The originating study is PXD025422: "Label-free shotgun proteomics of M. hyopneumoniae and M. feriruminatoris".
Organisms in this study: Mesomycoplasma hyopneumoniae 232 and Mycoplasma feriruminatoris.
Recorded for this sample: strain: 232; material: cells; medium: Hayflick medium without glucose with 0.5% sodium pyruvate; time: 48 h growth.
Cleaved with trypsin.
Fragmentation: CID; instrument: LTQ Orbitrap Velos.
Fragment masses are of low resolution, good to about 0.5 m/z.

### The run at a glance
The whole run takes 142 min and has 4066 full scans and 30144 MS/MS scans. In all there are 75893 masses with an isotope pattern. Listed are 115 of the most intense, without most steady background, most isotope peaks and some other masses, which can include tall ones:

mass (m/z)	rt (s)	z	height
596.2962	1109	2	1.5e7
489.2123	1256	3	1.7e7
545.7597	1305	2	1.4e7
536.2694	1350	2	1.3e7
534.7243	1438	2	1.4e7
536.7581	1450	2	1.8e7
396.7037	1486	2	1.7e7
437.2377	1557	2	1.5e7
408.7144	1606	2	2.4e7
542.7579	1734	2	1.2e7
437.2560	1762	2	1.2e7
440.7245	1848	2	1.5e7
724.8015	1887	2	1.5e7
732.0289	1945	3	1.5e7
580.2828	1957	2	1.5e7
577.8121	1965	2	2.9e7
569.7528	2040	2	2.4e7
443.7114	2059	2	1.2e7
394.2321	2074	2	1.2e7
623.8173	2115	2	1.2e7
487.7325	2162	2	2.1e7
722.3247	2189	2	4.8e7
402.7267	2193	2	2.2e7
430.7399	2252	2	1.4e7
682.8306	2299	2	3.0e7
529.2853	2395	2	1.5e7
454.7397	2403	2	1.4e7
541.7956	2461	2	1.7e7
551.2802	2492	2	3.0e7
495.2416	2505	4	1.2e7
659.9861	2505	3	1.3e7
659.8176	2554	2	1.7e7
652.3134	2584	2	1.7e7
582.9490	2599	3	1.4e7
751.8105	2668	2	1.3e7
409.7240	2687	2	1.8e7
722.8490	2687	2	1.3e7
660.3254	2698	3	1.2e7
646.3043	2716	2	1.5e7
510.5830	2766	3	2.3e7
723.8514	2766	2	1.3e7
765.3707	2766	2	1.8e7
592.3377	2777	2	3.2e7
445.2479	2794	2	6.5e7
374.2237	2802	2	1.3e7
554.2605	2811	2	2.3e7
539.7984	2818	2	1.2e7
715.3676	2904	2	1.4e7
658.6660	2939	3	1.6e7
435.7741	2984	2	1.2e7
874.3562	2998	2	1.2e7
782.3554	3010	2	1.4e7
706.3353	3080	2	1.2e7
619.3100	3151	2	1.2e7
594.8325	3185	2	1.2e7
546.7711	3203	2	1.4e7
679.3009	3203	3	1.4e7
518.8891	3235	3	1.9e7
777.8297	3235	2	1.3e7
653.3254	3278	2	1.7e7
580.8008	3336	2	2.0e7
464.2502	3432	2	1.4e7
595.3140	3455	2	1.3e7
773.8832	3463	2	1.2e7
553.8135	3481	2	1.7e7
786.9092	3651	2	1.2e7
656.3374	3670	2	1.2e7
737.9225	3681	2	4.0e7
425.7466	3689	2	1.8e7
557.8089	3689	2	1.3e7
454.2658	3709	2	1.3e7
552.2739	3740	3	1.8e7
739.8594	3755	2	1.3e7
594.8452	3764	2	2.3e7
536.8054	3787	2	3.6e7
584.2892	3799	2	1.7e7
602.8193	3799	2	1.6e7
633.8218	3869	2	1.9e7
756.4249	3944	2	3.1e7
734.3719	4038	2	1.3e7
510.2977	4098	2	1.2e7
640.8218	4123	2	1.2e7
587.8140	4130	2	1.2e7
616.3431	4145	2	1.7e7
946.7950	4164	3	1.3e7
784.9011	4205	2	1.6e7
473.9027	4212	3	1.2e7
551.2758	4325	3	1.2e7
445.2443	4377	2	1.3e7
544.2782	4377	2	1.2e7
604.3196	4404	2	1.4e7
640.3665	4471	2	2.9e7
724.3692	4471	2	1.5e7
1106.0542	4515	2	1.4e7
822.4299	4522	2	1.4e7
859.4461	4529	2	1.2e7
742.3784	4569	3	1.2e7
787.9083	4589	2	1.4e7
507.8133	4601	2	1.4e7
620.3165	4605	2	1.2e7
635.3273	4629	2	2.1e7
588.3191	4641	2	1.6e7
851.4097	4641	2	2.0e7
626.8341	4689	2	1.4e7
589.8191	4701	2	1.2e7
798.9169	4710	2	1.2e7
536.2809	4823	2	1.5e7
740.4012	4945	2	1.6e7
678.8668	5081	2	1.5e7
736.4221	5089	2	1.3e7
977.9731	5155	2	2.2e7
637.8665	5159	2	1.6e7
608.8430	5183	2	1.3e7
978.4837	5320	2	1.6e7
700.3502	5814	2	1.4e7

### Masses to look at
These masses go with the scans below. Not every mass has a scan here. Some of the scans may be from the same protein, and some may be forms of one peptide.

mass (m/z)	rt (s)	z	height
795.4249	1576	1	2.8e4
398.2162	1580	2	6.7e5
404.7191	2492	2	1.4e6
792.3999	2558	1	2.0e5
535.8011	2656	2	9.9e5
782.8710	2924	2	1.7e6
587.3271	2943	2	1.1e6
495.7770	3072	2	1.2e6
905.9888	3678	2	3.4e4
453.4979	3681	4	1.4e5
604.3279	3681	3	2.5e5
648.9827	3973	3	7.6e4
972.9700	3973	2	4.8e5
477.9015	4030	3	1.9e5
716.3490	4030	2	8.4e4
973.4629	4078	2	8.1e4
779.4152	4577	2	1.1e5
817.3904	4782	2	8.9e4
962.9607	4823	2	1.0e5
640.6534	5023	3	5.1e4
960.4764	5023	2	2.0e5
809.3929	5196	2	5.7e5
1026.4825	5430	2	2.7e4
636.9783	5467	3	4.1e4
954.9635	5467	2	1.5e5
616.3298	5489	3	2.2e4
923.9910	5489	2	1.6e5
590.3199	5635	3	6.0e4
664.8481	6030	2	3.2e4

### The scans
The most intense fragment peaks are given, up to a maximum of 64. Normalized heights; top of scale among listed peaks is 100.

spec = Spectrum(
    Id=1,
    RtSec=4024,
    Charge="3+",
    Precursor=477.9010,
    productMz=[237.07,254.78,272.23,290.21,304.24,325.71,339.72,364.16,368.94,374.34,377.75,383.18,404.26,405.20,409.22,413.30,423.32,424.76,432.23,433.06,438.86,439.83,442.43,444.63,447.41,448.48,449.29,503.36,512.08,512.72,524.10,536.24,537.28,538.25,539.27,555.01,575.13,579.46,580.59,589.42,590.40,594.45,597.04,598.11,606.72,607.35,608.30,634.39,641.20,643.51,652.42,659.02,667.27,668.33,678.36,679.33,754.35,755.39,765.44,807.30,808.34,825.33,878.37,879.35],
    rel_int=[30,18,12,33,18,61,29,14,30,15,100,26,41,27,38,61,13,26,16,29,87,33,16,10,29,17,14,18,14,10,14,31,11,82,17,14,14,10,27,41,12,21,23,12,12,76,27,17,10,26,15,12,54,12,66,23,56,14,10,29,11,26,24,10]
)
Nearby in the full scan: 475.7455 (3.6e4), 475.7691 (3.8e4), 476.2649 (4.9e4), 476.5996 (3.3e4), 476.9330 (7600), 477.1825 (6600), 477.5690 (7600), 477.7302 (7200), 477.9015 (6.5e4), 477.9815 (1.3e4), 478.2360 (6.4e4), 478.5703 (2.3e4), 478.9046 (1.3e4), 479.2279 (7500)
Assignment: VHWLAASEEFDK
Estimated probability: 99%
Alternatives: n/a
Protein: DNA-directed RNA polymerase subunit beta (rpoB, Q5ZZS1, Mesomycoplasma hyopneumoniae)
Ion assignments:
237.07: b2+
304.24: b5++
339.72: b6++
374.34: b7-H2O++
377.75: y6++
383.18: b7++
409.22: y3+
413.30: y7++
503.36: b9-H2O++
512.72: b9++
536.24: b4+
537.28: b4+ 13C
538.25: y4+
539.27: y4+ 13C
607.35: b5+
608.30: b5+ 13C
634.39: b11-H2O++
643.51: b11++
667.27: y5+
668.33: y5+ 13C
678.36: b6+
679.33: b6+ 13C
754.35: y6+
755.39: y6+ 13C
765.44: b7+
825.33: y7+

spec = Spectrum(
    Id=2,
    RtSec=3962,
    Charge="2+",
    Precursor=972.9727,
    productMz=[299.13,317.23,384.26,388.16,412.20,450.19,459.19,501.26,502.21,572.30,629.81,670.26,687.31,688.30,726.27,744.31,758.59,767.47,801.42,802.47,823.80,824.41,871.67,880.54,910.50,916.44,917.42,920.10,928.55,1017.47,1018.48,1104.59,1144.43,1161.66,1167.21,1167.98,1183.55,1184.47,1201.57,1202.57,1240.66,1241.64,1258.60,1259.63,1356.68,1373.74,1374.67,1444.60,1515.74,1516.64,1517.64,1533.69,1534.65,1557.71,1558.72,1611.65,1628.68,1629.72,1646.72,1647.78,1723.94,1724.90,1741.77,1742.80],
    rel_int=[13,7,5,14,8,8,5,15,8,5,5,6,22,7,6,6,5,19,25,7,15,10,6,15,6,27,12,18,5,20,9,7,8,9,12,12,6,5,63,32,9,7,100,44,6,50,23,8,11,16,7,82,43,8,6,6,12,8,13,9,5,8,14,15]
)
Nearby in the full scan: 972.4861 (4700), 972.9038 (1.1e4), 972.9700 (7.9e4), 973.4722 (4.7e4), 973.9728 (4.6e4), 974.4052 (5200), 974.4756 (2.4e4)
Assignment: GQLIC(+57.02)DGPSTDNGELALGK
Estimated probability: 99%
Alternatives: n/a
Protein: DNA-directed RNA polymerase subunit beta (rpoB, Q5ZZS1, Mesomycoplasma hyopneumoniae)
Ion assignments:
299.13: b3+
317.23: y3+
384.26: a4+
388.16: y4+
412.20: b4+
459.19: y9++
501.26: y5+
572.30: b5+
629.81: y13++
670.26: b6-NH3+
687.31: b6+ or y7+
726.27: b7-H2O+
744.31: b7+
767.47: y15++
801.42: y8+
802.47: y8+ 13C
823.80: y16++
824.41: b8-NH3+
880.54: y17++
910.50: b9-H2O+
916.44: y9+
917.42: y9+ 13C
928.55: b9+
1017.47: y10+
1018.48: y10+ 13C
1104.59: y11+
1144.43: b11+
1183.55: y12-H2O+
1201.57: y12+
1202.57: y12+ 13C
1258.60: y13+
1259.63: y13+ 13C
1356.68: y14-NH3+
1373.74: y14+
1374.67: y14+ 13C
1444.60: b14+
1516.64: y15-NH3+
1517.64: y15-NH3+ 13C
1533.69: y15+
1534.65: y15+ 13C
1557.71: b15+
1558.72: b15+ 13C
1611.65: b16-NH3+
1628.68: b16+
1646.72: y16+
1647.78: y16+ 13C
1741.77: b17+

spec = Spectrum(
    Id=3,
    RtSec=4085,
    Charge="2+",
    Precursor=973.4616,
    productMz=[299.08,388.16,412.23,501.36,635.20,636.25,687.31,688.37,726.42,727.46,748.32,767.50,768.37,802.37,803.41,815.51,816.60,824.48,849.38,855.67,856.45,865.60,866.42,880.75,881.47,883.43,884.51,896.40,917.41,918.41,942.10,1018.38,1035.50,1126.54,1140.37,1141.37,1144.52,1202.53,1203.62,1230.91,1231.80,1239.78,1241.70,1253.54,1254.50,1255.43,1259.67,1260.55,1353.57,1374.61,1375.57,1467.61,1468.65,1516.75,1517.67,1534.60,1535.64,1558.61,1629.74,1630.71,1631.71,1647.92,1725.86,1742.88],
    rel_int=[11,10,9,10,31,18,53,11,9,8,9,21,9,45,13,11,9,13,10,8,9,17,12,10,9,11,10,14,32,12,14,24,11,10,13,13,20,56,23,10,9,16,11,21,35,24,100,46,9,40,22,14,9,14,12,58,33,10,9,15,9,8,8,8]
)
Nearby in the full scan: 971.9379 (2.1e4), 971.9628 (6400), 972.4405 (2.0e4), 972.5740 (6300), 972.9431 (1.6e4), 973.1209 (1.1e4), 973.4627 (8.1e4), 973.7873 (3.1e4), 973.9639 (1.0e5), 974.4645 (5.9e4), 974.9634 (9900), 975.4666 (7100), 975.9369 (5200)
Compared with scan 2, the neutral mass is about 0.98 Da heavier. Shared peaks include that scan's b3+, b4+, b11+, y4+ and y5+.
Assignment: GQLIC(+57.02)DGPSTDN(+0.98)GELALGK
Estimated probability: 85%
Alternatives: n/a
Protein: DNA-directed RNA polymerase subunit beta (rpoB, Q5ZZS1, Mesomycoplasma hyopneumoniae)
Ion assignments:
299.08: b3+
388.16: y4+
412.23: b4+
501.36: y5+
687.31: y7+ or b6+
726.42: b7-H2O+
802.37: y8+
803.41: y8+ 13C
824.48: y16++
917.41: y9+
918.41: y9+ 13C
1018.38: y10+
1144.52: b11+
1202.53: y12+
1203.62: y12+ 13C
1259.67: y13+
1260.55: y13+ 13C
1374.61: y14+
1375.57: y14+ 13C
1534.60: y15+
1535.64: y15+ 13C
1558.61: b15+
1629.74: b16+ or y16-H2O+
1630.71: y16-NH3+
1631.71: y16-NH3+ 13C
1742.88: b17+ or y17-H2O+

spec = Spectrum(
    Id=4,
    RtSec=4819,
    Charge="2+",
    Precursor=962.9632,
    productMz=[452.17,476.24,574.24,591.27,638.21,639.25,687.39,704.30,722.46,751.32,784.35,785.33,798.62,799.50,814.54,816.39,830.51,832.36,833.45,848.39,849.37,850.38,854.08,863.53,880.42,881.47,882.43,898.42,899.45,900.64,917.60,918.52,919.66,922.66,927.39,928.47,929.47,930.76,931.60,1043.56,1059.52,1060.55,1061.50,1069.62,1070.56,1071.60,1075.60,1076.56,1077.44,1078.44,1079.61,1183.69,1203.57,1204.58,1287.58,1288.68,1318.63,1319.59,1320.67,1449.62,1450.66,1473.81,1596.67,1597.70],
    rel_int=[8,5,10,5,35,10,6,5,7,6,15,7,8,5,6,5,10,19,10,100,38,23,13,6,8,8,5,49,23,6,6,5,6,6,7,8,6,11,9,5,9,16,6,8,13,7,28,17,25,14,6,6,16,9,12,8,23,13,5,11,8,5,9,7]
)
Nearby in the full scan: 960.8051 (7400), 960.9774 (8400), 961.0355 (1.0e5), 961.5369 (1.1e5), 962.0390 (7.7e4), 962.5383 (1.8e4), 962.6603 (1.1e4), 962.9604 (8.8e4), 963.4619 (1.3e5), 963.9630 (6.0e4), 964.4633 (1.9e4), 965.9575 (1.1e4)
Assignment: LSQFMDQINPLGEM(+15.99)ASK
Estimated probability: 99%
Alternatives: n/a
Protein: DNA-directed RNA polymerase subunit beta (rpoB, Q5ZZS1, Mesomycoplasma hyopneumoniae)
Ion assignments:
452.17: y4+
476.24: b4+
638.21: y6+
639.25: y6+ 13C
704.30: b6-H2O+
751.32: y7+
832.36: b7-H2O+
833.45: b7-H2O+ 13C
848.39: y8+
849.37: y8+ 13C
850.38: b7+
854.08: y15-H2O++
1059.52: b9-H2O+
1075.60: y10+
1076.56: y10+ 13C
1077.44: b9+
1078.44: b9+ 13C
1203.57: y11+
1204.58: y11+ 13C
1287.58: b11+
1288.68: b11+ 13C
1318.63: y12+
1319.59: y12+ 13C
1449.62: y13+
1450.66: y13+ 13C
1473.81: b13+
1596.67: y14+
1597.70: y14+ 13C

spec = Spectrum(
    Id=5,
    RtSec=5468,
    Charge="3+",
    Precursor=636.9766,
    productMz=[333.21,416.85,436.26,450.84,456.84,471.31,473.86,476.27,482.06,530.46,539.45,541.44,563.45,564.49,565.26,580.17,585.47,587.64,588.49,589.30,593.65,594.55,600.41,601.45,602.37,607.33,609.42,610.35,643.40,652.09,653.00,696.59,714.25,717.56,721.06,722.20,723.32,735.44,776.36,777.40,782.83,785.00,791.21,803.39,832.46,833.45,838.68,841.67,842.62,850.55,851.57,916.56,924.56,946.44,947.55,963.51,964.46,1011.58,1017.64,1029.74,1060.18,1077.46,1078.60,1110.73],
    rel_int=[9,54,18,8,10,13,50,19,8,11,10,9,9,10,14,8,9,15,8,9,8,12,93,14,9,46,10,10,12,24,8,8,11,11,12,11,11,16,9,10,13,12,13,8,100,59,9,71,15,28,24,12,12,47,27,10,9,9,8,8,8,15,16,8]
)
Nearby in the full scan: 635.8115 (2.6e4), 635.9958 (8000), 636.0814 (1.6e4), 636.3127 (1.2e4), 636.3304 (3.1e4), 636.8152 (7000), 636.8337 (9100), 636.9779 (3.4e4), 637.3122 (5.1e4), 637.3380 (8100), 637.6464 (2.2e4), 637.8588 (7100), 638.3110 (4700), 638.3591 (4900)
Compared with scan 4, this peptide measures about 16.00 Da lighter. The peaks in common include scan 4's b4+, b7+ and b9+. Shifted by that mass: that scan's y4+ to 436.26, y7+ to 735.44, y8+ to 832.46.
Assignment: LSQFMDQINPLGEMASK
Estimated probability: 99%
Alternatives: n/a
Protein: DNA-directed RNA polymerase subunit beta (rpoB, Q5ZZS1, Mesomycoplasma hyopneumoniae)
Ion assignments:
416.85: y8++
436.26: y4+
473.86: y9++
476.27: b4+
530.46: y10++ or b9-H2O++
539.45: b9++
565.26: y5+
589.30: b5-H2O+
594.55: y11++
607.33: b5+
652.09: y12++
717.56: y13++
735.44: y7+
791.21: y14++
832.46: y8+
833.45: y8+ 13C
838.68: b15++
850.55: b7+
946.44: y9+
947.55: y9+ 13C
963.51: b8+
1077.46: b9+

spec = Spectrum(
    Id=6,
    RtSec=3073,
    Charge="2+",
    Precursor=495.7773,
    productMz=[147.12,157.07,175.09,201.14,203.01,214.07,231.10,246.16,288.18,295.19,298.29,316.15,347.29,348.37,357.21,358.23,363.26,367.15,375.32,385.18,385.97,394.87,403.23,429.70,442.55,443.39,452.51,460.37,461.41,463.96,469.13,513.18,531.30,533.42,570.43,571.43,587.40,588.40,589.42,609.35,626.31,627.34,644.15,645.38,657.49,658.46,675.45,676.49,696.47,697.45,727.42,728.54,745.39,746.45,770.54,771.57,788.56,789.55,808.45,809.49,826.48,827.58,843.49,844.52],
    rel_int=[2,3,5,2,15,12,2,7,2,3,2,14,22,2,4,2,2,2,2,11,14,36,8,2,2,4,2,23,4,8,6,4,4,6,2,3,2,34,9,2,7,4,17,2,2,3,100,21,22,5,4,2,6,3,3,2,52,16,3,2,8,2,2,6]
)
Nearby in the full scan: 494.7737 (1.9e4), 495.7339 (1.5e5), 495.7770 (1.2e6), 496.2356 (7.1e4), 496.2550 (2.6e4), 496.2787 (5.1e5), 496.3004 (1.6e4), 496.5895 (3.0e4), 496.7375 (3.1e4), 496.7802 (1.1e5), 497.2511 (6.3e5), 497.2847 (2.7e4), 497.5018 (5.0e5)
Assignment: SDLSQLTVK
Estimated probability: 99%
Alternatives: n/a
Protein: DNA-directed RNA polymerase subunit beta (rpoB, Q5ZZS1, Mesomycoplasma hyopneumoniae)
Ion assignments:
147.12: y1+
175.09: a2+
203.01: b2+
246.16: y2+
288.18: a3+
298.29: b3-H2O+
316.15: b3+
347.29: y3+
385.18: b4-H2O+
385.97: y7-H2O++
394.87: y7++
403.23: b4+
460.37: y4+
461.41: y4+ 13C
513.18: b5-H2O+
531.30: b5+
570.43: y5-H2O+
571.43: y5-NH3+
588.40: y5+
589.42: y5+ 13C
626.31: b6-H2O+
657.49: y6-H2O+
658.46: y6-NH3+
675.45: y6+
676.49: y6+ 13C
727.42: b7-H2O+
728.54: b7-H2O+ 13C
745.39: b7+
746.45: b7+ 13C
770.54: y7-H2O+
788.56: y7+
789.55: y7+ 13C
826.48: b8-H2O+
844.52: b8+

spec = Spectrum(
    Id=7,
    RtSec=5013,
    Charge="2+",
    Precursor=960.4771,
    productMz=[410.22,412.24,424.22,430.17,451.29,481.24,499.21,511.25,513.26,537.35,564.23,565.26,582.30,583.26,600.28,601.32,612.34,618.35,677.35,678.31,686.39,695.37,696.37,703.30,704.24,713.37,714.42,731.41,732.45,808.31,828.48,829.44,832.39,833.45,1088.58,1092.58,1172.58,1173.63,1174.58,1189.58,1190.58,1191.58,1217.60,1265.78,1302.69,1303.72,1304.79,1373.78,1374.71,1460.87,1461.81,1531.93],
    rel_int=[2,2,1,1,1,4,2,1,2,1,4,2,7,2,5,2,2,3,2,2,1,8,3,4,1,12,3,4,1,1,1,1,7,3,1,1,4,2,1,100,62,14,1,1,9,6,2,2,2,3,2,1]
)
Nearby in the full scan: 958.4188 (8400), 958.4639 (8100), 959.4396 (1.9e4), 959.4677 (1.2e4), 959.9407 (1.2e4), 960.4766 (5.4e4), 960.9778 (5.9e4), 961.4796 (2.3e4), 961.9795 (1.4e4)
Assignment: TSISASAIPFLENNDANR
Estimated probability: 90%
Alternatives: n/a
Protein: DNA-directed RNA polymerase subunit beta (rpoB, Q5ZZS1, Mesomycoplasma hyopneumoniae)
Ion assignments:
600.28: b7-H2O+
601.32: b7-H2O+ 13C
618.35: b7+
703.30: y6+
704.24: y6+ 13C
713.37: b8-H2O+
731.41: b8+
732.45: b8+ 13C
828.48: b9+
832.39: y7+
833.45: y7+ 13C
1172.58: y10-NH3+
1173.63: y10-NH3+ 13C
1189.58: y10+
1190.58: y10+ 13C
1302.69: y11+
1373.78: y12+
1374.71: y12+ 13C
1460.87: y13+
1461.81: y13+ 13C

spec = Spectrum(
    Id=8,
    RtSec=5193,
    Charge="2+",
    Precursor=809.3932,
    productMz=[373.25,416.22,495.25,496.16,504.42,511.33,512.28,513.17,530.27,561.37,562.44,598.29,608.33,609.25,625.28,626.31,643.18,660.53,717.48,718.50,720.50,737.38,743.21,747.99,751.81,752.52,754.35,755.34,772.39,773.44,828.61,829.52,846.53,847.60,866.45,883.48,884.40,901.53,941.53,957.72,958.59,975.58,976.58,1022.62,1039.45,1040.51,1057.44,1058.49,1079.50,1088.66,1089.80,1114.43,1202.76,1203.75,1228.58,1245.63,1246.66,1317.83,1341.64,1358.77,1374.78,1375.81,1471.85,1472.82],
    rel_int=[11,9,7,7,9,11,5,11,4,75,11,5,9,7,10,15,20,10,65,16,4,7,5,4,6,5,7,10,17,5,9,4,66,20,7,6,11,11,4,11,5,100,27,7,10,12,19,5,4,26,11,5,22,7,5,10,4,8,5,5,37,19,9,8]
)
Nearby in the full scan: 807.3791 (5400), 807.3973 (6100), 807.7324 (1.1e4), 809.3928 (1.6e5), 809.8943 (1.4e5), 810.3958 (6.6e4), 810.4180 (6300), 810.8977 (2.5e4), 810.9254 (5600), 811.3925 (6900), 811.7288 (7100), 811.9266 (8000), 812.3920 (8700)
Assignment: DQGDNLEEGVGMLIK
Estimated probability: 99%
Alternatives: n/a
Protein: DNA-directed RNA polymerase subunit beta (rpoB, Q5ZZS1, Mesomycoplasma hyopneumoniae)
Ion assignments:
373.25: y3+
416.22: b4+
504.42: y4+
513.17: b5-NH3+
530.27: b5+
561.37: y5+
562.44: y5+ 13C
625.28: b6-H2O+
626.31: b6-NH3+
643.18: b6+
660.53: y6+
717.48: y7+
718.50: y7+ 13C
754.35: b7-H2O+
755.34: b7-NH3+
772.39: b7+
773.44: b7+ 13C
828.61: y8-H2O+
846.53: y8+
847.60: y8+ 13C
883.48: b8-H2O+
884.40: b8-NH3+
901.53: b8+
941.53: b9-NH3+
975.58: y9+
976.58: y9+ 13C
1039.45: b10-H2O+
1040.51: b10-NH3+
1057.44: b10+
1058.49: b10+ 13C
1088.66: y10+
1089.80: y10+ 13C
1114.43: b11+
1202.76: y11+
1203.75: y11+ 13C
1228.58: b12-NH3+
1245.63: b12+
1246.66: b12+ 13C
1317.83: y12+
1341.64: b13-NH3+
1358.77: b13+
1374.78: y13+
1375.81: y13+ 13C
1471.85: b14+
1472.82: b14+ 13C

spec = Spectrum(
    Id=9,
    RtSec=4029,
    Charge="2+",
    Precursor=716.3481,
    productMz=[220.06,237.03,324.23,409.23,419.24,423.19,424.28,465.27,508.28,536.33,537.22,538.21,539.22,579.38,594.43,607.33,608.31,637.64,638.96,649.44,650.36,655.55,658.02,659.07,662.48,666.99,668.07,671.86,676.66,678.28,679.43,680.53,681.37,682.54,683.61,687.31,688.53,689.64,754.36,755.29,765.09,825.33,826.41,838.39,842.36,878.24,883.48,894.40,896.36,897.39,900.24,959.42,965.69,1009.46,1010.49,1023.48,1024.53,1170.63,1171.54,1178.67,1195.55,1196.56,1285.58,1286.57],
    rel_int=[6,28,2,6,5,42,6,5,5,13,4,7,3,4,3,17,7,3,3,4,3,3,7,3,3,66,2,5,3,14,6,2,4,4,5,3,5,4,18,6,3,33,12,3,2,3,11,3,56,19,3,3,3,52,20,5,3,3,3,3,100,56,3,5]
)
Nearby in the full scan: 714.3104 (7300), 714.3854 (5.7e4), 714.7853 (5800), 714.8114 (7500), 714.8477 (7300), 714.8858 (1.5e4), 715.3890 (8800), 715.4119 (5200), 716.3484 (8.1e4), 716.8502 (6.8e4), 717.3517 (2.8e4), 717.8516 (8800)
The same neutral mass as scan 1, in a different charge state and at about the same time. Shared peaks include scan 1's b2+, b4+, b5+, b6+, y3+, y4+, y6+ and y7+.
Assignment: VHWLAASEEFDK
Estimated probability: 99%
Alternatives: n/a
Protein: DNA-directed RNA polymerase subunit beta (rpoB, Q5ZZS1, Mesomycoplasma hyopneumoniae)
Ion assignments:
237.03: b2+
409.23: y3+
423.19: b3+
424.28: b3+ 13C
508.28: a4+
536.33: b4+
537.22: b4+ 13C
538.21: y4+
539.22: y4+ 13C
579.38: a5+
607.33: b5+
608.31: b5+ 13C
666.99: y11++
678.28: b6+
679.43: b6+ 13C
754.36: y6+
755.29: y6+ 13C
825.33: y7+
826.41: y7+ 13C
894.40: b8+
896.36: y8+
897.39: y8+ 13C
1009.46: y9+
1010.49: y9+ 13C
1023.48: b9+
1024.53: b9+ 13C
1170.63: b10+
1195.55: y10+
1196.56: y10+ 13C
1285.58: b11+

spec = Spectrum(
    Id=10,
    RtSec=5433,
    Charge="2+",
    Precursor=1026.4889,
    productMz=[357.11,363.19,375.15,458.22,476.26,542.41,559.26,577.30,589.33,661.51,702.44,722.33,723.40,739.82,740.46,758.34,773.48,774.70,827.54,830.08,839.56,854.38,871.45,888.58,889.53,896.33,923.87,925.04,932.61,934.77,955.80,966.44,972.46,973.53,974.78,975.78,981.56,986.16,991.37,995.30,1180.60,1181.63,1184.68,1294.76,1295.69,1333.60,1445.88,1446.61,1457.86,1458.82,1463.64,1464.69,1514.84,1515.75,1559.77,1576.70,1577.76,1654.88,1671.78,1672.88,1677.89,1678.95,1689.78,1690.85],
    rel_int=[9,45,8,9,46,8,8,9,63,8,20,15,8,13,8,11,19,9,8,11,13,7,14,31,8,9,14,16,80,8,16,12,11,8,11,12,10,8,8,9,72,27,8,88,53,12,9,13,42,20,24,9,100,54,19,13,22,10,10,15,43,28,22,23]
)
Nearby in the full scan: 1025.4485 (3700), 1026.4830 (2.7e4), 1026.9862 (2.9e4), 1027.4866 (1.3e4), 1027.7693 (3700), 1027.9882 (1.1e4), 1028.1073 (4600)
Assignment: STWYGYNYEDAIIISEK
Estimated probability: 99%
Alternatives: n/a
Protein: DNA-directed RNA polymerase subunit beta (rpoB, Q5ZZS1, Mesomycoplasma hyopneumoniae)
Ion assignments:
357.11: b3-H2O+
363.19: y3+
375.15: b3+
458.22: y4-H2O+
476.26: y4+
577.30: b5-H2O+
589.33: y5+
702.44: y6+
758.34: b6+
773.48: y7+
839.56: y14++
854.38: b7-H2O+
871.45: y8-NH3+
888.58: y8+
889.53: y8+ 13C
932.61: y15++
1180.60: y10+
1181.63: y10+ 13C
1294.76: y11+
1295.69: y11+ 13C
1333.60: b11-NH3+
1446.61: b12-NH3+
1457.86: y12+
1458.82: y12+ 13C
1463.64: b12+
1464.69: b12+ 13C
1514.84: y13+
1515.75: y13+ 13C
1559.77: b13-NH3+
1576.70: b13+
1671.78: b14-H2O+
1677.89: y14+
1678.95: y14+ 13C
1689.78: b14+
1690.85: b14+ 13C

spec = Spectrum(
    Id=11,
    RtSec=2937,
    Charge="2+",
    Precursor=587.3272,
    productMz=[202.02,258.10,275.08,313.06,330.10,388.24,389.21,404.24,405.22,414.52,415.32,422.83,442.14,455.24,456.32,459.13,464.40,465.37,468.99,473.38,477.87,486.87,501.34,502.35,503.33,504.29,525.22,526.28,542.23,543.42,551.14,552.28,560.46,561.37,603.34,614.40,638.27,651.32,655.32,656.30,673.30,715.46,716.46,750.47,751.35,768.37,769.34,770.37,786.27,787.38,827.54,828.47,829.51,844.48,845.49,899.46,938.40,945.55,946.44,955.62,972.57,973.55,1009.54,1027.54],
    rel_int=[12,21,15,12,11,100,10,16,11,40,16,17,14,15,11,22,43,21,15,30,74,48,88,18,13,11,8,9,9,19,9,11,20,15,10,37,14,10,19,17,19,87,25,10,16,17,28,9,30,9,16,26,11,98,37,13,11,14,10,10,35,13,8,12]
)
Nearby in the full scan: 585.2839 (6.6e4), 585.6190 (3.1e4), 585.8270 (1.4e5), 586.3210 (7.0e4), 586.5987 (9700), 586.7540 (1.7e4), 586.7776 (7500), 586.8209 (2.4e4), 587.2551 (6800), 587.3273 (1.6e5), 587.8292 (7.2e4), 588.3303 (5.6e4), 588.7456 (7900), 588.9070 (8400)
Assignment: SNQETLILQK
Estimated probability: 99%
Alternatives: n/a
Protein: DNA-directed RNA polymerase subunit beta (rpoB, Q5ZZS1, Mesomycoplasma hyopneumoniae)
Ion assignments:
202.02: b2+
258.10: y2-NH3+
275.08: y2+
313.06: b3-NH3+
330.10: b3+
388.24: y3+
389.21: y3+ 13C
422.83: y7++
442.14: b4-NH3+
459.13: b4+
486.87: y8++
501.34: y4+
502.35: y4+ 13C
542.23: b5-H2O+
614.40: y5+
655.32: b6-H2O+
673.30: b6+
715.46: y6+
716.46: y6+ 13C
768.37: b7-H2O+
769.34: b7-NH3+
770.37: b7-NH3+ 13C
844.48: y7+
845.49: y7+ 13C
899.46: b8+
972.57: y8+
973.55: y8+ 13C
1009.54: b9-H2O+
1027.54: b9+

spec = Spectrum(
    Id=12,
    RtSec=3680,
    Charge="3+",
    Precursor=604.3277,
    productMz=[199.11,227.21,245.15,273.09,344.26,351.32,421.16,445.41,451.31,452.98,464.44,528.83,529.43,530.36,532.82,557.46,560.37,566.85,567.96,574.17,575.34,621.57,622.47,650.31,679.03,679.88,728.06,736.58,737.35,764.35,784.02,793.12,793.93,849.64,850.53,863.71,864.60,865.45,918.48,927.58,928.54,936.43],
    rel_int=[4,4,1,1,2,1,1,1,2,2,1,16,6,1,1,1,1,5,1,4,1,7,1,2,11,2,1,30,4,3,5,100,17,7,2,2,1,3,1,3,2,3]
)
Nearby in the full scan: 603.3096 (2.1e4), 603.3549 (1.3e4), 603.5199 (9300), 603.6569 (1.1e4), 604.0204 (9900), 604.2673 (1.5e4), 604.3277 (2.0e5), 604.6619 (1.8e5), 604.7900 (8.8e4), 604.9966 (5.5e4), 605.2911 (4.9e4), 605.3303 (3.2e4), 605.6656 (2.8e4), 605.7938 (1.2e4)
Assignment: IIIDDGEKPEIHYLR
Estimated probability: 99%
Alternatives: n/a
Protein: DNA-directed RNA polymerase subunit beta (rpoB, Q5ZZS1, Mesomycoplasma hyopneumoniae)
Ion assignments:
199.11: a2+
227.21: b2+
566.85: y14+++
621.57: y10++
679.03: y11++
736.58: y12++
784.02: y13-H2O++
793.12: y13++
849.64: y14++
927.58: y7+
928.54: y7+ 13C

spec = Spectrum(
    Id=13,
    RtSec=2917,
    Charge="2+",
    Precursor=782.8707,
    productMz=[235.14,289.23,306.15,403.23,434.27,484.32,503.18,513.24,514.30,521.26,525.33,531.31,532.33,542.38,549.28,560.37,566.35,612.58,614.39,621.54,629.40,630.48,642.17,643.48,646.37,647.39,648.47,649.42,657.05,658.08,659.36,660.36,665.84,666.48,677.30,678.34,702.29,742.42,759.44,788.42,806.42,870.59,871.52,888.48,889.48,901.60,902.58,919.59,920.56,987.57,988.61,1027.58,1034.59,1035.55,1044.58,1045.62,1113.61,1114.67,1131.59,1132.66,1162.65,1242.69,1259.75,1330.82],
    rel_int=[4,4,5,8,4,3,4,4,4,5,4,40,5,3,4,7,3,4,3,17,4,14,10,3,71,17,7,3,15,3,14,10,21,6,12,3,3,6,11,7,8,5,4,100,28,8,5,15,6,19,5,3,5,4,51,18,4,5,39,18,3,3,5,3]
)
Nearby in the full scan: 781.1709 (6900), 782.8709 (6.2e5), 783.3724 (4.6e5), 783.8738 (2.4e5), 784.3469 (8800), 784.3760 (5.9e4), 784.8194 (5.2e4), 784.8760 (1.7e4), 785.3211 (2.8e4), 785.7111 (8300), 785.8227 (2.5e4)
Assignment: SFAQSGVEIDQNNR
Estimated probability: 99%
Alternatives: n/a
Protein: DNA-directed RNA polymerase subunit beta (rpoB, Q5ZZS1, Mesomycoplasma hyopneumoniae)
Ion assignments:
235.14: b2+
289.23: y2+
306.15: b3+
403.23: y3+
434.27: b4+
513.24: y4-H2O+
514.30: y4-NH3+
521.26: b5+
531.31: y4+
532.33: y4+ 13C
560.37: b6-H2O+
566.35: y10++
621.54: y11-H2O++
629.40: y5-NH3+
630.48: y11++
646.37: y5+
647.39: y5+ 13C
657.05: y12-H2O++
659.36: b7-H2O+
665.84: y12++
677.30: b7+
678.34: b7+ 13C
742.42: y6-NH3+
759.44: y6+
788.42: b8-H2O+
806.42: b8+
888.48: y7+
889.48: y7+ 13C
901.60: b9-H2O+
919.59: b9+
920.56: b9+ 13C
987.57: y8+
988.61: y8+ 13C
1027.58: y9-NH3+
1034.59: b10+
1035.55: b10+ 13C
1044.58: y9+
1045.62: y9+ 13C
1113.61: y10-H2O+
1114.67: y10-NH3+
1131.59: y10+
1132.66: y10+ 13C
1162.65: b11+
1242.69: y11-NH3+
1330.82: y12+

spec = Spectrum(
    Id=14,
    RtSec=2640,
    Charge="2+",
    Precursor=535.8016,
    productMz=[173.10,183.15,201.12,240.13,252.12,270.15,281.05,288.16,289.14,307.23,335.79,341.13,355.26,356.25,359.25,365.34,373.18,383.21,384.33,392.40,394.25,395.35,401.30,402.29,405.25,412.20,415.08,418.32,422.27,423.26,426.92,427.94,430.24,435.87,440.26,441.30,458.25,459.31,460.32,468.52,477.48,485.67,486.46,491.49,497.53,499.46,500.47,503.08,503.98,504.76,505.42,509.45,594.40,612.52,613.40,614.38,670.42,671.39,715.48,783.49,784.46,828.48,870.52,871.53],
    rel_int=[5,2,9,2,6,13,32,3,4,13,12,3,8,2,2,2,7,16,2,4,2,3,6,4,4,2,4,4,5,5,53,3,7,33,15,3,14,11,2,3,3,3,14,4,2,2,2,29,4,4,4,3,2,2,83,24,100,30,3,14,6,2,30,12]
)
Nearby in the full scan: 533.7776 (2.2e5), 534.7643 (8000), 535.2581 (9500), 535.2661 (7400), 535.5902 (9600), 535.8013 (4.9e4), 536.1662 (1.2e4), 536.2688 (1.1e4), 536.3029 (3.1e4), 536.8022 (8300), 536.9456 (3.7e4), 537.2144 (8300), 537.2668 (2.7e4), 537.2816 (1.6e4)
Assignment: VTSLGPGGLNR
Estimated probability: 99%
Alternatives: n/a
Protein: DNA-directed RNA polymerase subunit beta (rpoB, Q5ZZS1, Mesomycoplasma hyopneumoniae)
Ion assignments:
173.10: a2+
183.15: b2-H2O+
201.12: b2+
270.15: b3-H2O+
288.16: b3+
289.14: y2+
307.23: y6++
335.79: y7++
373.18: a4+
383.21: b4-H2O+
401.30: b4+
402.29: y3+
426.92: y9-H2O++
435.87: y9++
440.26: b5-H2O+
458.25: b5+
459.31: y4+
460.32: y4+ 13C
486.46: y10++
594.40: b7-H2O+
613.40: y6+
614.38: y6+ 13C
670.42: y7+
671.39: y7+ 13C
783.49: y8+
784.46: y8+ 13C
870.52: y9+
871.53: y9+ 13C

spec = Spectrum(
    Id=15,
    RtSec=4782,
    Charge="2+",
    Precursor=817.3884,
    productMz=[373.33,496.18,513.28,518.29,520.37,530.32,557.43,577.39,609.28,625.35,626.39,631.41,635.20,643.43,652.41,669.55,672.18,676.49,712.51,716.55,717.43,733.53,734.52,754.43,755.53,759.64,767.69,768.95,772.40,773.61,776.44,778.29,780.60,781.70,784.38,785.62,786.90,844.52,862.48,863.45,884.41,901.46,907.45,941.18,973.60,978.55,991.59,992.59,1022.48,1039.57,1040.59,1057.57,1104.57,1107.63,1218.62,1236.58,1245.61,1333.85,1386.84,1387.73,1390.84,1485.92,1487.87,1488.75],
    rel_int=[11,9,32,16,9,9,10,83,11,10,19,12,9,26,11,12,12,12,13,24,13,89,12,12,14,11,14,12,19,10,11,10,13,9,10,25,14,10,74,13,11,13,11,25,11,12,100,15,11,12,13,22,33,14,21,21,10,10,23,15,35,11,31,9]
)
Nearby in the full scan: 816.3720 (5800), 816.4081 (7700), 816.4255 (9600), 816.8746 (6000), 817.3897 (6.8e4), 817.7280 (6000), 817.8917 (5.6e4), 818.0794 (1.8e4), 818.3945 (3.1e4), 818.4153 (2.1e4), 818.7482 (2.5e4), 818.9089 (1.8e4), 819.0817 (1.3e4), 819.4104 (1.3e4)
Relative to scan 8, this peptide measures about 15.99 Da heavier. Recurring here: that scan's b5+, b6+, b7+, b8+, b10+ and y3+. Shifted by that mass: scan 8's b14+ to 1487.87, y4+ to 520.37, y5+ to 577.39, y6+ to 676.49, y7+ to 733.53.
Assignment: DQGDNLEEGVGM(+15.99)LIK
Estimated probability: 99%
Alternatives: n/a
Protein: DNA-directed RNA polymerase subunit beta (rpoB, Q5ZZS1, Mesomycoplasma hyopneumoniae)
Ion assignments:
373.33: y3+
513.28: b5-NH3+
520.37: y4+
530.32: b5+
577.39: y5+
625.35: b6-H2O+
626.39: b6-NH3+
643.43: b6+
676.49: y6+
716.55: y7-NH3+
717.43: y7-NH3+ 13C
733.53: y7+
734.52: y7+ 13C
754.43: b7-H2O+
772.40: b7+
844.52: y8-H2O+
862.48: y8+
863.45: y8+ 13C
884.41: b8-NH3+
901.46: b8+
973.60: y9-H2O+
991.59: y9+
992.59: y9+ 13C
1039.57: b10-H2O+
1040.59: b10-NH3+
1057.57: b10+
1104.57: y10+
1218.62: y11+
1333.85: y12+
1390.84: y13+
1487.87: b14+
1488.75: b14+ 13C

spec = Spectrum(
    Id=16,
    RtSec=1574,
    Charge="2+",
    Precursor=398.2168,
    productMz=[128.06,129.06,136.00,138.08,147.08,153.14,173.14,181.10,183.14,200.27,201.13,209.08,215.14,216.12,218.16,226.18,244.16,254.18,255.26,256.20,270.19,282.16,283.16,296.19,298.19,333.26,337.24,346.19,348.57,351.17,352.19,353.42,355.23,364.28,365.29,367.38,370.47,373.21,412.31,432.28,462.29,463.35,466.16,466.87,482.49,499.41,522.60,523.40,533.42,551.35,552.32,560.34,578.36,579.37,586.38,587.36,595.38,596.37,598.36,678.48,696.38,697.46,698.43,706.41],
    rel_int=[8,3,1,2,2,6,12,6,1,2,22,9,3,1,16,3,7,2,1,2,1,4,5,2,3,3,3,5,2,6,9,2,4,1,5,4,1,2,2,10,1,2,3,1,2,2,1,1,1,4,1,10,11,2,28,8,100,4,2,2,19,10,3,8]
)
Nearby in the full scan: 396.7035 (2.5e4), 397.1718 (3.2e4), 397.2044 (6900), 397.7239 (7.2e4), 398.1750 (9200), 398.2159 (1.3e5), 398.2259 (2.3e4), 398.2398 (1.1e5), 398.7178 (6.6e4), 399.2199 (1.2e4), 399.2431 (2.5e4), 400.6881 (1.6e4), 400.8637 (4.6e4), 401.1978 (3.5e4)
Assignment: VTYVDAK
Estimated probability: 99%
Alternatives: n/a
Protein: DNA-directed RNA polymerase subunit beta (rpoB, Q5ZZS1, Mesomycoplasma hyopneumoniae)
Ion assignments:
173.14: a2+
201.13: b2+
218.16: y2+
298.19: y5++
333.26: y3+
346.19: b3-H2O+
432.28: y4+
560.34: b5-H2O+
578.36: b5+
579.37: b5+ 13C
595.38: y5+
596.37: y5+ 13C
696.38: y6+
697.46: y6+ 13C

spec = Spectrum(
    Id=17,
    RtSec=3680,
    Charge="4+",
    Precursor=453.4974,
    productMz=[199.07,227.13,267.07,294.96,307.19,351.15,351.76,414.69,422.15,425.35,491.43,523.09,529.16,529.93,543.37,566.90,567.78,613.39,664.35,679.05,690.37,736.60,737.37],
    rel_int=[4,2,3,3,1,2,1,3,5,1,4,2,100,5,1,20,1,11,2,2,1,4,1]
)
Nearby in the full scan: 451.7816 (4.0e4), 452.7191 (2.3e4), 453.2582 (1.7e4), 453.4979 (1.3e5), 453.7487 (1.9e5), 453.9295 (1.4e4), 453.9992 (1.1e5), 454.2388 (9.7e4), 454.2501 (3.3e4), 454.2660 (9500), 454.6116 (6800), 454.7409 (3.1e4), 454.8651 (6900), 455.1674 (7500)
The same neutral mass as scan 12, in a different charge state and at about the same time. The peaks in common include scan 12's b2+, y11++, y12++ and y14+++.
Assignment: IIIDDGEKPEIHYLR
Estimated probability: 98%
Alternatives: n/a
Protein: DNA-directed RNA polymerase subunit beta (rpoB, Q5ZZS1, Mesomycoplasma hyopneumoniae)
Ion assignments:
199.07: a2+
227.13: b2+
294.96: y4++
351.15: y5++
414.69: y10+++
529.16: y13+++
566.90: y14+++
679.05: y11++
736.60: y12++

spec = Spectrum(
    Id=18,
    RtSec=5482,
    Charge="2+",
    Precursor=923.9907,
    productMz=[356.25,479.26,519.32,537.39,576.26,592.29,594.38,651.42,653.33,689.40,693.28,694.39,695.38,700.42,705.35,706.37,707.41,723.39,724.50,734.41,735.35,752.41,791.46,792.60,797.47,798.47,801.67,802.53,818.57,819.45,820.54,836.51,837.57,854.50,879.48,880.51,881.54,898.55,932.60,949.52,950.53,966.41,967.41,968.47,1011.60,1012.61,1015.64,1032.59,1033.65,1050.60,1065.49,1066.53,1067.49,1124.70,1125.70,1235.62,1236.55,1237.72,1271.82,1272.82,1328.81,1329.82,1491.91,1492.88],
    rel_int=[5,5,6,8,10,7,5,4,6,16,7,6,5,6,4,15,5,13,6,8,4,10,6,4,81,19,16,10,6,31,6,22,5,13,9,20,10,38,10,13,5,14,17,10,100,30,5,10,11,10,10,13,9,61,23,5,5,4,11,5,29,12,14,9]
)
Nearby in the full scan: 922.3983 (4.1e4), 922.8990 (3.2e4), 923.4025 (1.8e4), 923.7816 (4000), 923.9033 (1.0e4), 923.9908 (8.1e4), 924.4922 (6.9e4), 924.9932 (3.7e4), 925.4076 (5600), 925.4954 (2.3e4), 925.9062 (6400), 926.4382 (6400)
Assignment: INQYGFIITPYYQVK
Estimated probability: 99%
Alternatives: n/a
Protein: DNA-directed RNA polymerase subunit beta (rpoB, Q5ZZS1, Mesomycoplasma hyopneumoniae)
Ion assignments:
537.39: y4+
576.26: b5+
700.42: y5+
705.35: b6-H2O+
706.37: b6-NH3+
707.41: b6-NH3+ 13C
723.39: b6+
724.50: b6+ 13C
797.47: y6+
798.47: y6+ 13C
801.67: y13-H2O++
818.57: b7-H2O+
819.45: b7-NH3+
820.54: b7-NH3+ 13C
836.51: b7+
837.57: b7+ 13C
880.51: y7-H2O+
898.55: y7+
932.60: b8-NH3+
949.52: b8+
950.53: b8+ 13C
1011.60: y8+
1012.61: y8+ 13C
1032.59: b9-H2O+
1033.65: b9-NH3+
1050.60: b9+
1124.70: y9+
1125.70: y9+ 13C
1271.82: y10+
1272.82: y10+ 13C
1328.81: y11+
1329.82: y11+ 13C
1491.91: y12+
1492.88: y12+ 13C

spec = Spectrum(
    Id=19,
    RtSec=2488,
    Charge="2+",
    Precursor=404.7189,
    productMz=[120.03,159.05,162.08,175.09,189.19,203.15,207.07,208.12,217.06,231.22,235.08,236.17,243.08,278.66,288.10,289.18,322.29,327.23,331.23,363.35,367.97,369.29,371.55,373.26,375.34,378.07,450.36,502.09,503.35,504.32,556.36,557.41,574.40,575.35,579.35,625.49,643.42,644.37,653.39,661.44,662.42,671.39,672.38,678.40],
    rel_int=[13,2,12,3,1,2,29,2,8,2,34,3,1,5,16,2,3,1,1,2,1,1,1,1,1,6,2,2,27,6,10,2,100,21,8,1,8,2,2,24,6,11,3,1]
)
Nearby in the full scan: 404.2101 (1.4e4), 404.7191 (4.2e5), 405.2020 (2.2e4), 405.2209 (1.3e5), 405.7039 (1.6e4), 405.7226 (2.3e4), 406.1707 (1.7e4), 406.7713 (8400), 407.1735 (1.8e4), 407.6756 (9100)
Assignment: FSATNLR
Estimated probability: 85%
Alternatives: n/a
Protein: DNA-directed RNA polymerase subunit beta (rpoB, Q5ZZS1, Mesomycoplasma hyopneumoniae)
Ion assignments:
175.09: y1+
207.07: a2+
217.06: b2-H2O+
235.08: b2+
278.66: y5-H2O++
288.10: b3-H2O+ or y2+
322.29: y6-H2O++
503.35: y4+
556.36: y5-H2O+
574.40: y5+
575.35: y5+ 13C
643.42: y6-H2O+
661.44: y6+
662.42: y6+ 13C

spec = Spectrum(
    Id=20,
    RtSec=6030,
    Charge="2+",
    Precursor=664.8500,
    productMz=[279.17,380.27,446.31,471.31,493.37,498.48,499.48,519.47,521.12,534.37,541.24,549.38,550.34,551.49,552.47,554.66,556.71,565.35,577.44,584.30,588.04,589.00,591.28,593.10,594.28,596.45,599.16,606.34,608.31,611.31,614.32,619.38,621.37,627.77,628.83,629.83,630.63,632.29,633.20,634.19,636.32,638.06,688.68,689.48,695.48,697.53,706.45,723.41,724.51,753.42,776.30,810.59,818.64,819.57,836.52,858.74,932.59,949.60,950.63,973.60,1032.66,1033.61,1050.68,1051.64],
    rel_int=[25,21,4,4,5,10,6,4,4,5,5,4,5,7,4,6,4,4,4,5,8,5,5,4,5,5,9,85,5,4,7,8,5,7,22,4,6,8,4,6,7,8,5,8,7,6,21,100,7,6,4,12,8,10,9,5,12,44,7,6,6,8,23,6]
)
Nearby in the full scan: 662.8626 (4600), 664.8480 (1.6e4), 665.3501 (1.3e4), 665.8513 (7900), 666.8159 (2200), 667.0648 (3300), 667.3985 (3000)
Compared with scan 18, the neutral mass is about 518.28 Da lighter. Recurring here: that scan's b6+, b7+, b8+ and b9+. Moved by the same mass: scan 18's y6+ to 279.17 (y2+ here), y7+ to 380.27 (y3+ here), y8+ to 493.37 (y4+ here), y9+ to 606.34 (y5+ here), y10+ to 753.42 (y6+ here).
Assignment: INQYGFIITPY
Estimated probability: 99%
Alternatives: n/a
Protein: DNA-directed RNA polymerase subunit beta (rpoB, Q5ZZS1, Mesomycoplasma hyopneumoniae)
Ion assignments:
279.17: y2+
380.27: y3+
493.37: y4+
519.47: b4+
606.34: y5+
695.48: a6+
706.45: b6-NH3+
723.41: b6+
724.51: b6+ 13C
753.42: y6+
810.59: y7+
818.64: b7-H2O+
819.57: b7-NH3+
836.52: b7+
932.59: b8-NH3+
949.60: b8+
950.63: b8+ 13C
973.60: y8+
1032.66: b9-H2O+
1033.61: b9-NH3+
1050.68: b9+
1051.64: b9+ 13C

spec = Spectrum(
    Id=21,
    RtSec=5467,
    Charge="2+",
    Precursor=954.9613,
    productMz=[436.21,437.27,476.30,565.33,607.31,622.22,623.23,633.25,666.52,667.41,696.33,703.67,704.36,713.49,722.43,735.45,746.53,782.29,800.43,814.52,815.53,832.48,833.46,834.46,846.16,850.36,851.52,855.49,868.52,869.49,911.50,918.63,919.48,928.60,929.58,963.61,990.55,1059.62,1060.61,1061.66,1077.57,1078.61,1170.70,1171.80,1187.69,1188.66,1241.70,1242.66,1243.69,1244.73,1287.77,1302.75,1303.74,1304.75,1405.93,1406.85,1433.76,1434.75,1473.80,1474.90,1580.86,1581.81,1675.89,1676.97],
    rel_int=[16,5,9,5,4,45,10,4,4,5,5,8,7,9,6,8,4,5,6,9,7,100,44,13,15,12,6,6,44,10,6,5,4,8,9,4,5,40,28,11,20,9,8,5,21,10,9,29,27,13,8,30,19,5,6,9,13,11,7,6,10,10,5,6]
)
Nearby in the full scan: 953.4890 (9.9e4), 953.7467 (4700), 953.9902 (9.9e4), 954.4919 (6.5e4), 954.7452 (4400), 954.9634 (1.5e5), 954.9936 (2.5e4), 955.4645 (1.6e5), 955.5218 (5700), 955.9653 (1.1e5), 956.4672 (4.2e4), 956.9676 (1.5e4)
The same neutral mass as scan 5, at another charge and at about the same time. The peaks in common include scan 5's b5+, b7+, b8+, b9+, y4+, y5+, y7+ and y8+.
Assignment: LSQFMDQINPLGEMASK
Estimated probability: 99%
Alternatives: n/a
Protein: DNA-directed RNA polymerase subunit beta (rpoB, Q5ZZS1, Mesomycoplasma hyopneumoniae)
Ion assignments:
436.21: y4+
437.27: y4+ 13C
476.30: b4+
565.33: y5+
607.31: b5+
622.22: y6+
623.23: y6+ 13C
704.36: b6-H2O+
722.43: b6+
735.45: y7+
814.52: y8-H2O+
832.48: y8+
833.46: y8+ 13C
846.16: y15-H2O++
850.36: b7+
851.52: b7+ 13C
928.60: y9-H2O+
929.58: y9-NH3+
963.61: b8+
1059.62: y10+
1060.61: y10+ 13C
1077.57: b9+
1078.61: b9+ 13C
1170.70: y11-NH3+
1171.80: y11-NH3+ 13C
1187.69: y11+
1188.66: y11+ 13C
1287.77: b11+
1302.75: y12+
1303.74: y12+ 13C
1433.76: y13+
1434.75: y13+ 13C
1473.80: b13+
1474.90: b13+ 13C
1580.86: y14+
1581.81: y14+ 13C
1675.89: b15+
1676.97: b15+ 13C

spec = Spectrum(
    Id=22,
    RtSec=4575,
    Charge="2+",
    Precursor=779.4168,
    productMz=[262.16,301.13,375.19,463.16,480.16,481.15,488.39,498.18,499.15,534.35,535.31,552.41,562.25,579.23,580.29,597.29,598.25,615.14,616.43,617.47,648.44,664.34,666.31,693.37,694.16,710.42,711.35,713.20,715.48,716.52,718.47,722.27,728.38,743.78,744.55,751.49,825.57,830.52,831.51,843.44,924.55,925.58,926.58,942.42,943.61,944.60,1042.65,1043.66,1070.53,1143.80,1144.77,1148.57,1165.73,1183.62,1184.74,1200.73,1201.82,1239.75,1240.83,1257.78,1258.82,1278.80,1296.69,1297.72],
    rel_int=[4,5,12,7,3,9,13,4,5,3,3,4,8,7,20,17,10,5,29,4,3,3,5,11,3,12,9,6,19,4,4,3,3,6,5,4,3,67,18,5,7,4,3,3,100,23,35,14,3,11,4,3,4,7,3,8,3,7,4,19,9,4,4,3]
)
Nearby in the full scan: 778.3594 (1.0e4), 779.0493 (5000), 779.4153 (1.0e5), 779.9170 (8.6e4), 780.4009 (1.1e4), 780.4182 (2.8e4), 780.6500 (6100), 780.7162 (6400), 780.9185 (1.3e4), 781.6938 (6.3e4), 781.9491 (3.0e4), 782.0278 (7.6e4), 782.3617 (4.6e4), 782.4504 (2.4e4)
Assignment: NGEGGTVIDVQILSR
Estimated probability: 99%
Alternatives: n/a
Protein: DNA-directed RNA polymerase subunit beta (rpoB, Q5ZZS1, Mesomycoplasma hyopneumoniae)
Ion assignments:
262.16: y2+
301.13: b3+
375.19: y3+
488.39: y4+
498.18: b6-H2O+
499.15: b6-NH3+
597.29: b7-H2O+
616.43: y5+
617.47: y5+ 13C
710.42: b8-H2O+
715.48: y6+
716.52: y6+ 13C
728.38: b8+
830.52: y7+
831.51: y7+ 13C
843.44: b9+
924.55: b10-H2O+
942.42: b10+
943.61: y8+
944.60: y8+ 13C
1042.65: y9+
1043.66: y9+ 13C
1070.53: b11+
1143.80: y10+
1144.77: y10+ 13C
1165.73: b12-H2O+
1183.62: b12+
1184.74: b12+ 13C
1200.73: y11+
1201.82: y11+ 13C
1239.75: y12-H2O+
1257.78: y12+
1258.82: y12+ 13C
1278.80: b13-H2O+
1296.69: b13+
1297.72: b13+ 13C

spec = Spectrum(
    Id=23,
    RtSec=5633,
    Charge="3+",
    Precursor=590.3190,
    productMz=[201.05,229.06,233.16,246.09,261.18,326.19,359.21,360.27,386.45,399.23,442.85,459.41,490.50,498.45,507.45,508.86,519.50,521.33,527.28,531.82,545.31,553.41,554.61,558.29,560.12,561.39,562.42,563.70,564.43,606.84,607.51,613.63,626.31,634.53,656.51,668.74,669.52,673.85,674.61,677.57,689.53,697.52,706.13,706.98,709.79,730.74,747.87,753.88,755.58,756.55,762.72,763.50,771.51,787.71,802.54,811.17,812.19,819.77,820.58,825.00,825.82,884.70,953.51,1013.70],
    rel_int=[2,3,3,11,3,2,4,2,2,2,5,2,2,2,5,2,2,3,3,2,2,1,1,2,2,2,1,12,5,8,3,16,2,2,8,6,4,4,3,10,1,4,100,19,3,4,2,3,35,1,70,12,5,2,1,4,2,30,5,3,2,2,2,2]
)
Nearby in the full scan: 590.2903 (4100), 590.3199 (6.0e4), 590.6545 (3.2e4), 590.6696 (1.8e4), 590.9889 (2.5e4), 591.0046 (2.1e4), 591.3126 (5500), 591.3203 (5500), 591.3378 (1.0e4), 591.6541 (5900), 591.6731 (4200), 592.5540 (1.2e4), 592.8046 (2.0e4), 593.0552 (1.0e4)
Assignment: MNIGQVLELHLGM(+15.99)VAK
Estimated probability: 99%
Alternatives: n/a
Protein: DNA-directed RNA polymerase subunit beta (rpoB, Q5ZZS1, Mesomycoplasma hyopneumoniae)
Ion assignments:
229.06: b2-NH3+
246.09: b2+
261.18: y5++
359.21: b3+
399.23: b4-NH3+
442.85: y8++
507.45: y9++
521.33: y5+
527.28: b5-NH3+
563.70: y10++
613.63: y11++
626.31: b6-NH3+
634.53: y6+
677.57: y12++
706.13: y13++
762.72: y14++
771.51: y7+
819.77: y15++

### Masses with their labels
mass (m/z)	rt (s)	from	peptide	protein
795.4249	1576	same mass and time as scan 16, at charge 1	VTYVDAK	rpoB
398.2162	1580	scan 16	VTYVDAK	rpoB
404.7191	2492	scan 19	FSATNLR	rpoB
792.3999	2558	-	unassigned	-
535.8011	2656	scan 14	VTSLGPGGLNR	rpoB
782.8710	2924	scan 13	SFAQSGVEIDQNNR	rpoB
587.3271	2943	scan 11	SNQETLILQK	rpoB
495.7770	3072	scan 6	SDLSQLTVK	rpoB
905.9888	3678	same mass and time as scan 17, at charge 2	IIIDDGEKPEIHYLR	rpoB
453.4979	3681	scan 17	IIIDDGEKPEIHYLR	rpoB
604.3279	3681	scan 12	IIIDDGEKPEIHYLR	rpoB
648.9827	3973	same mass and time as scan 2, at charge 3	GQLIC(+57.02)DGPSTDNGELALGK	rpoB
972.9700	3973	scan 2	GQLIC(+57.02)DGPSTDNGELALGK	rpoB
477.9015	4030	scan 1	VHWLAASEEFDK	rpoB
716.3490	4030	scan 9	VHWLAASEEFDK	rpoB
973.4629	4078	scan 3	GQLIC(+57.02)DGPSTDN(+0.98)GELALGK	rpoB
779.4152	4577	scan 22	NGEGGTVIDVQILSR	rpoB
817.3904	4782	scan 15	DQGDNLEEGVGM(+15.99)LIK	rpoB
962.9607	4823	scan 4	LSQFMDQINPLGEM(+15.99)ASK	rpoB
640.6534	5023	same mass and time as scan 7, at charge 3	TSISASAIPFLENNDANR	rpoB
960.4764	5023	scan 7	TSISASAIPFLENNDANR	rpoB
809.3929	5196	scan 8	DQGDNLEEGVGMLIK	rpoB
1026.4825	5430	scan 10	STWYGYNYEDAIIISEK	rpoB
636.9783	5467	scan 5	LSQFMDQINPLGEMASK	rpoB
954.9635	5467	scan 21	LSQFMDQINPLGEMASK	rpoB
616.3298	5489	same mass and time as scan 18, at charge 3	INQYGFIITPYYQVK	rpoB
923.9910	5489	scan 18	INQYGFIITPYYQVK	rpoB
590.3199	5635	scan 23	MNIGQVLELHLGM(+15.99)VAK	rpoB
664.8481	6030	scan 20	INQYGFIITPY	rpoB

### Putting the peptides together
- Scans 1, 2, 3, 4, 5, 6, 7, 8, 9, 10, 11, 12, 13, 14, 15, 16, 17, 18, 19, 20, 21, 22 and 23: 17 peptides of DNA-directed RNA polymerase subunit beta (rpoB, Q5ZZS1, Mesomycoplasma hyopneumoniae). These scans cover residues 465-473, 494-510, 513-523, 564-578, 587-612, 645-662, 695-701, 708-714, 716-730, 735-744, 756-774, 781-797, 898-927 and 983-998 of its 1220 residues.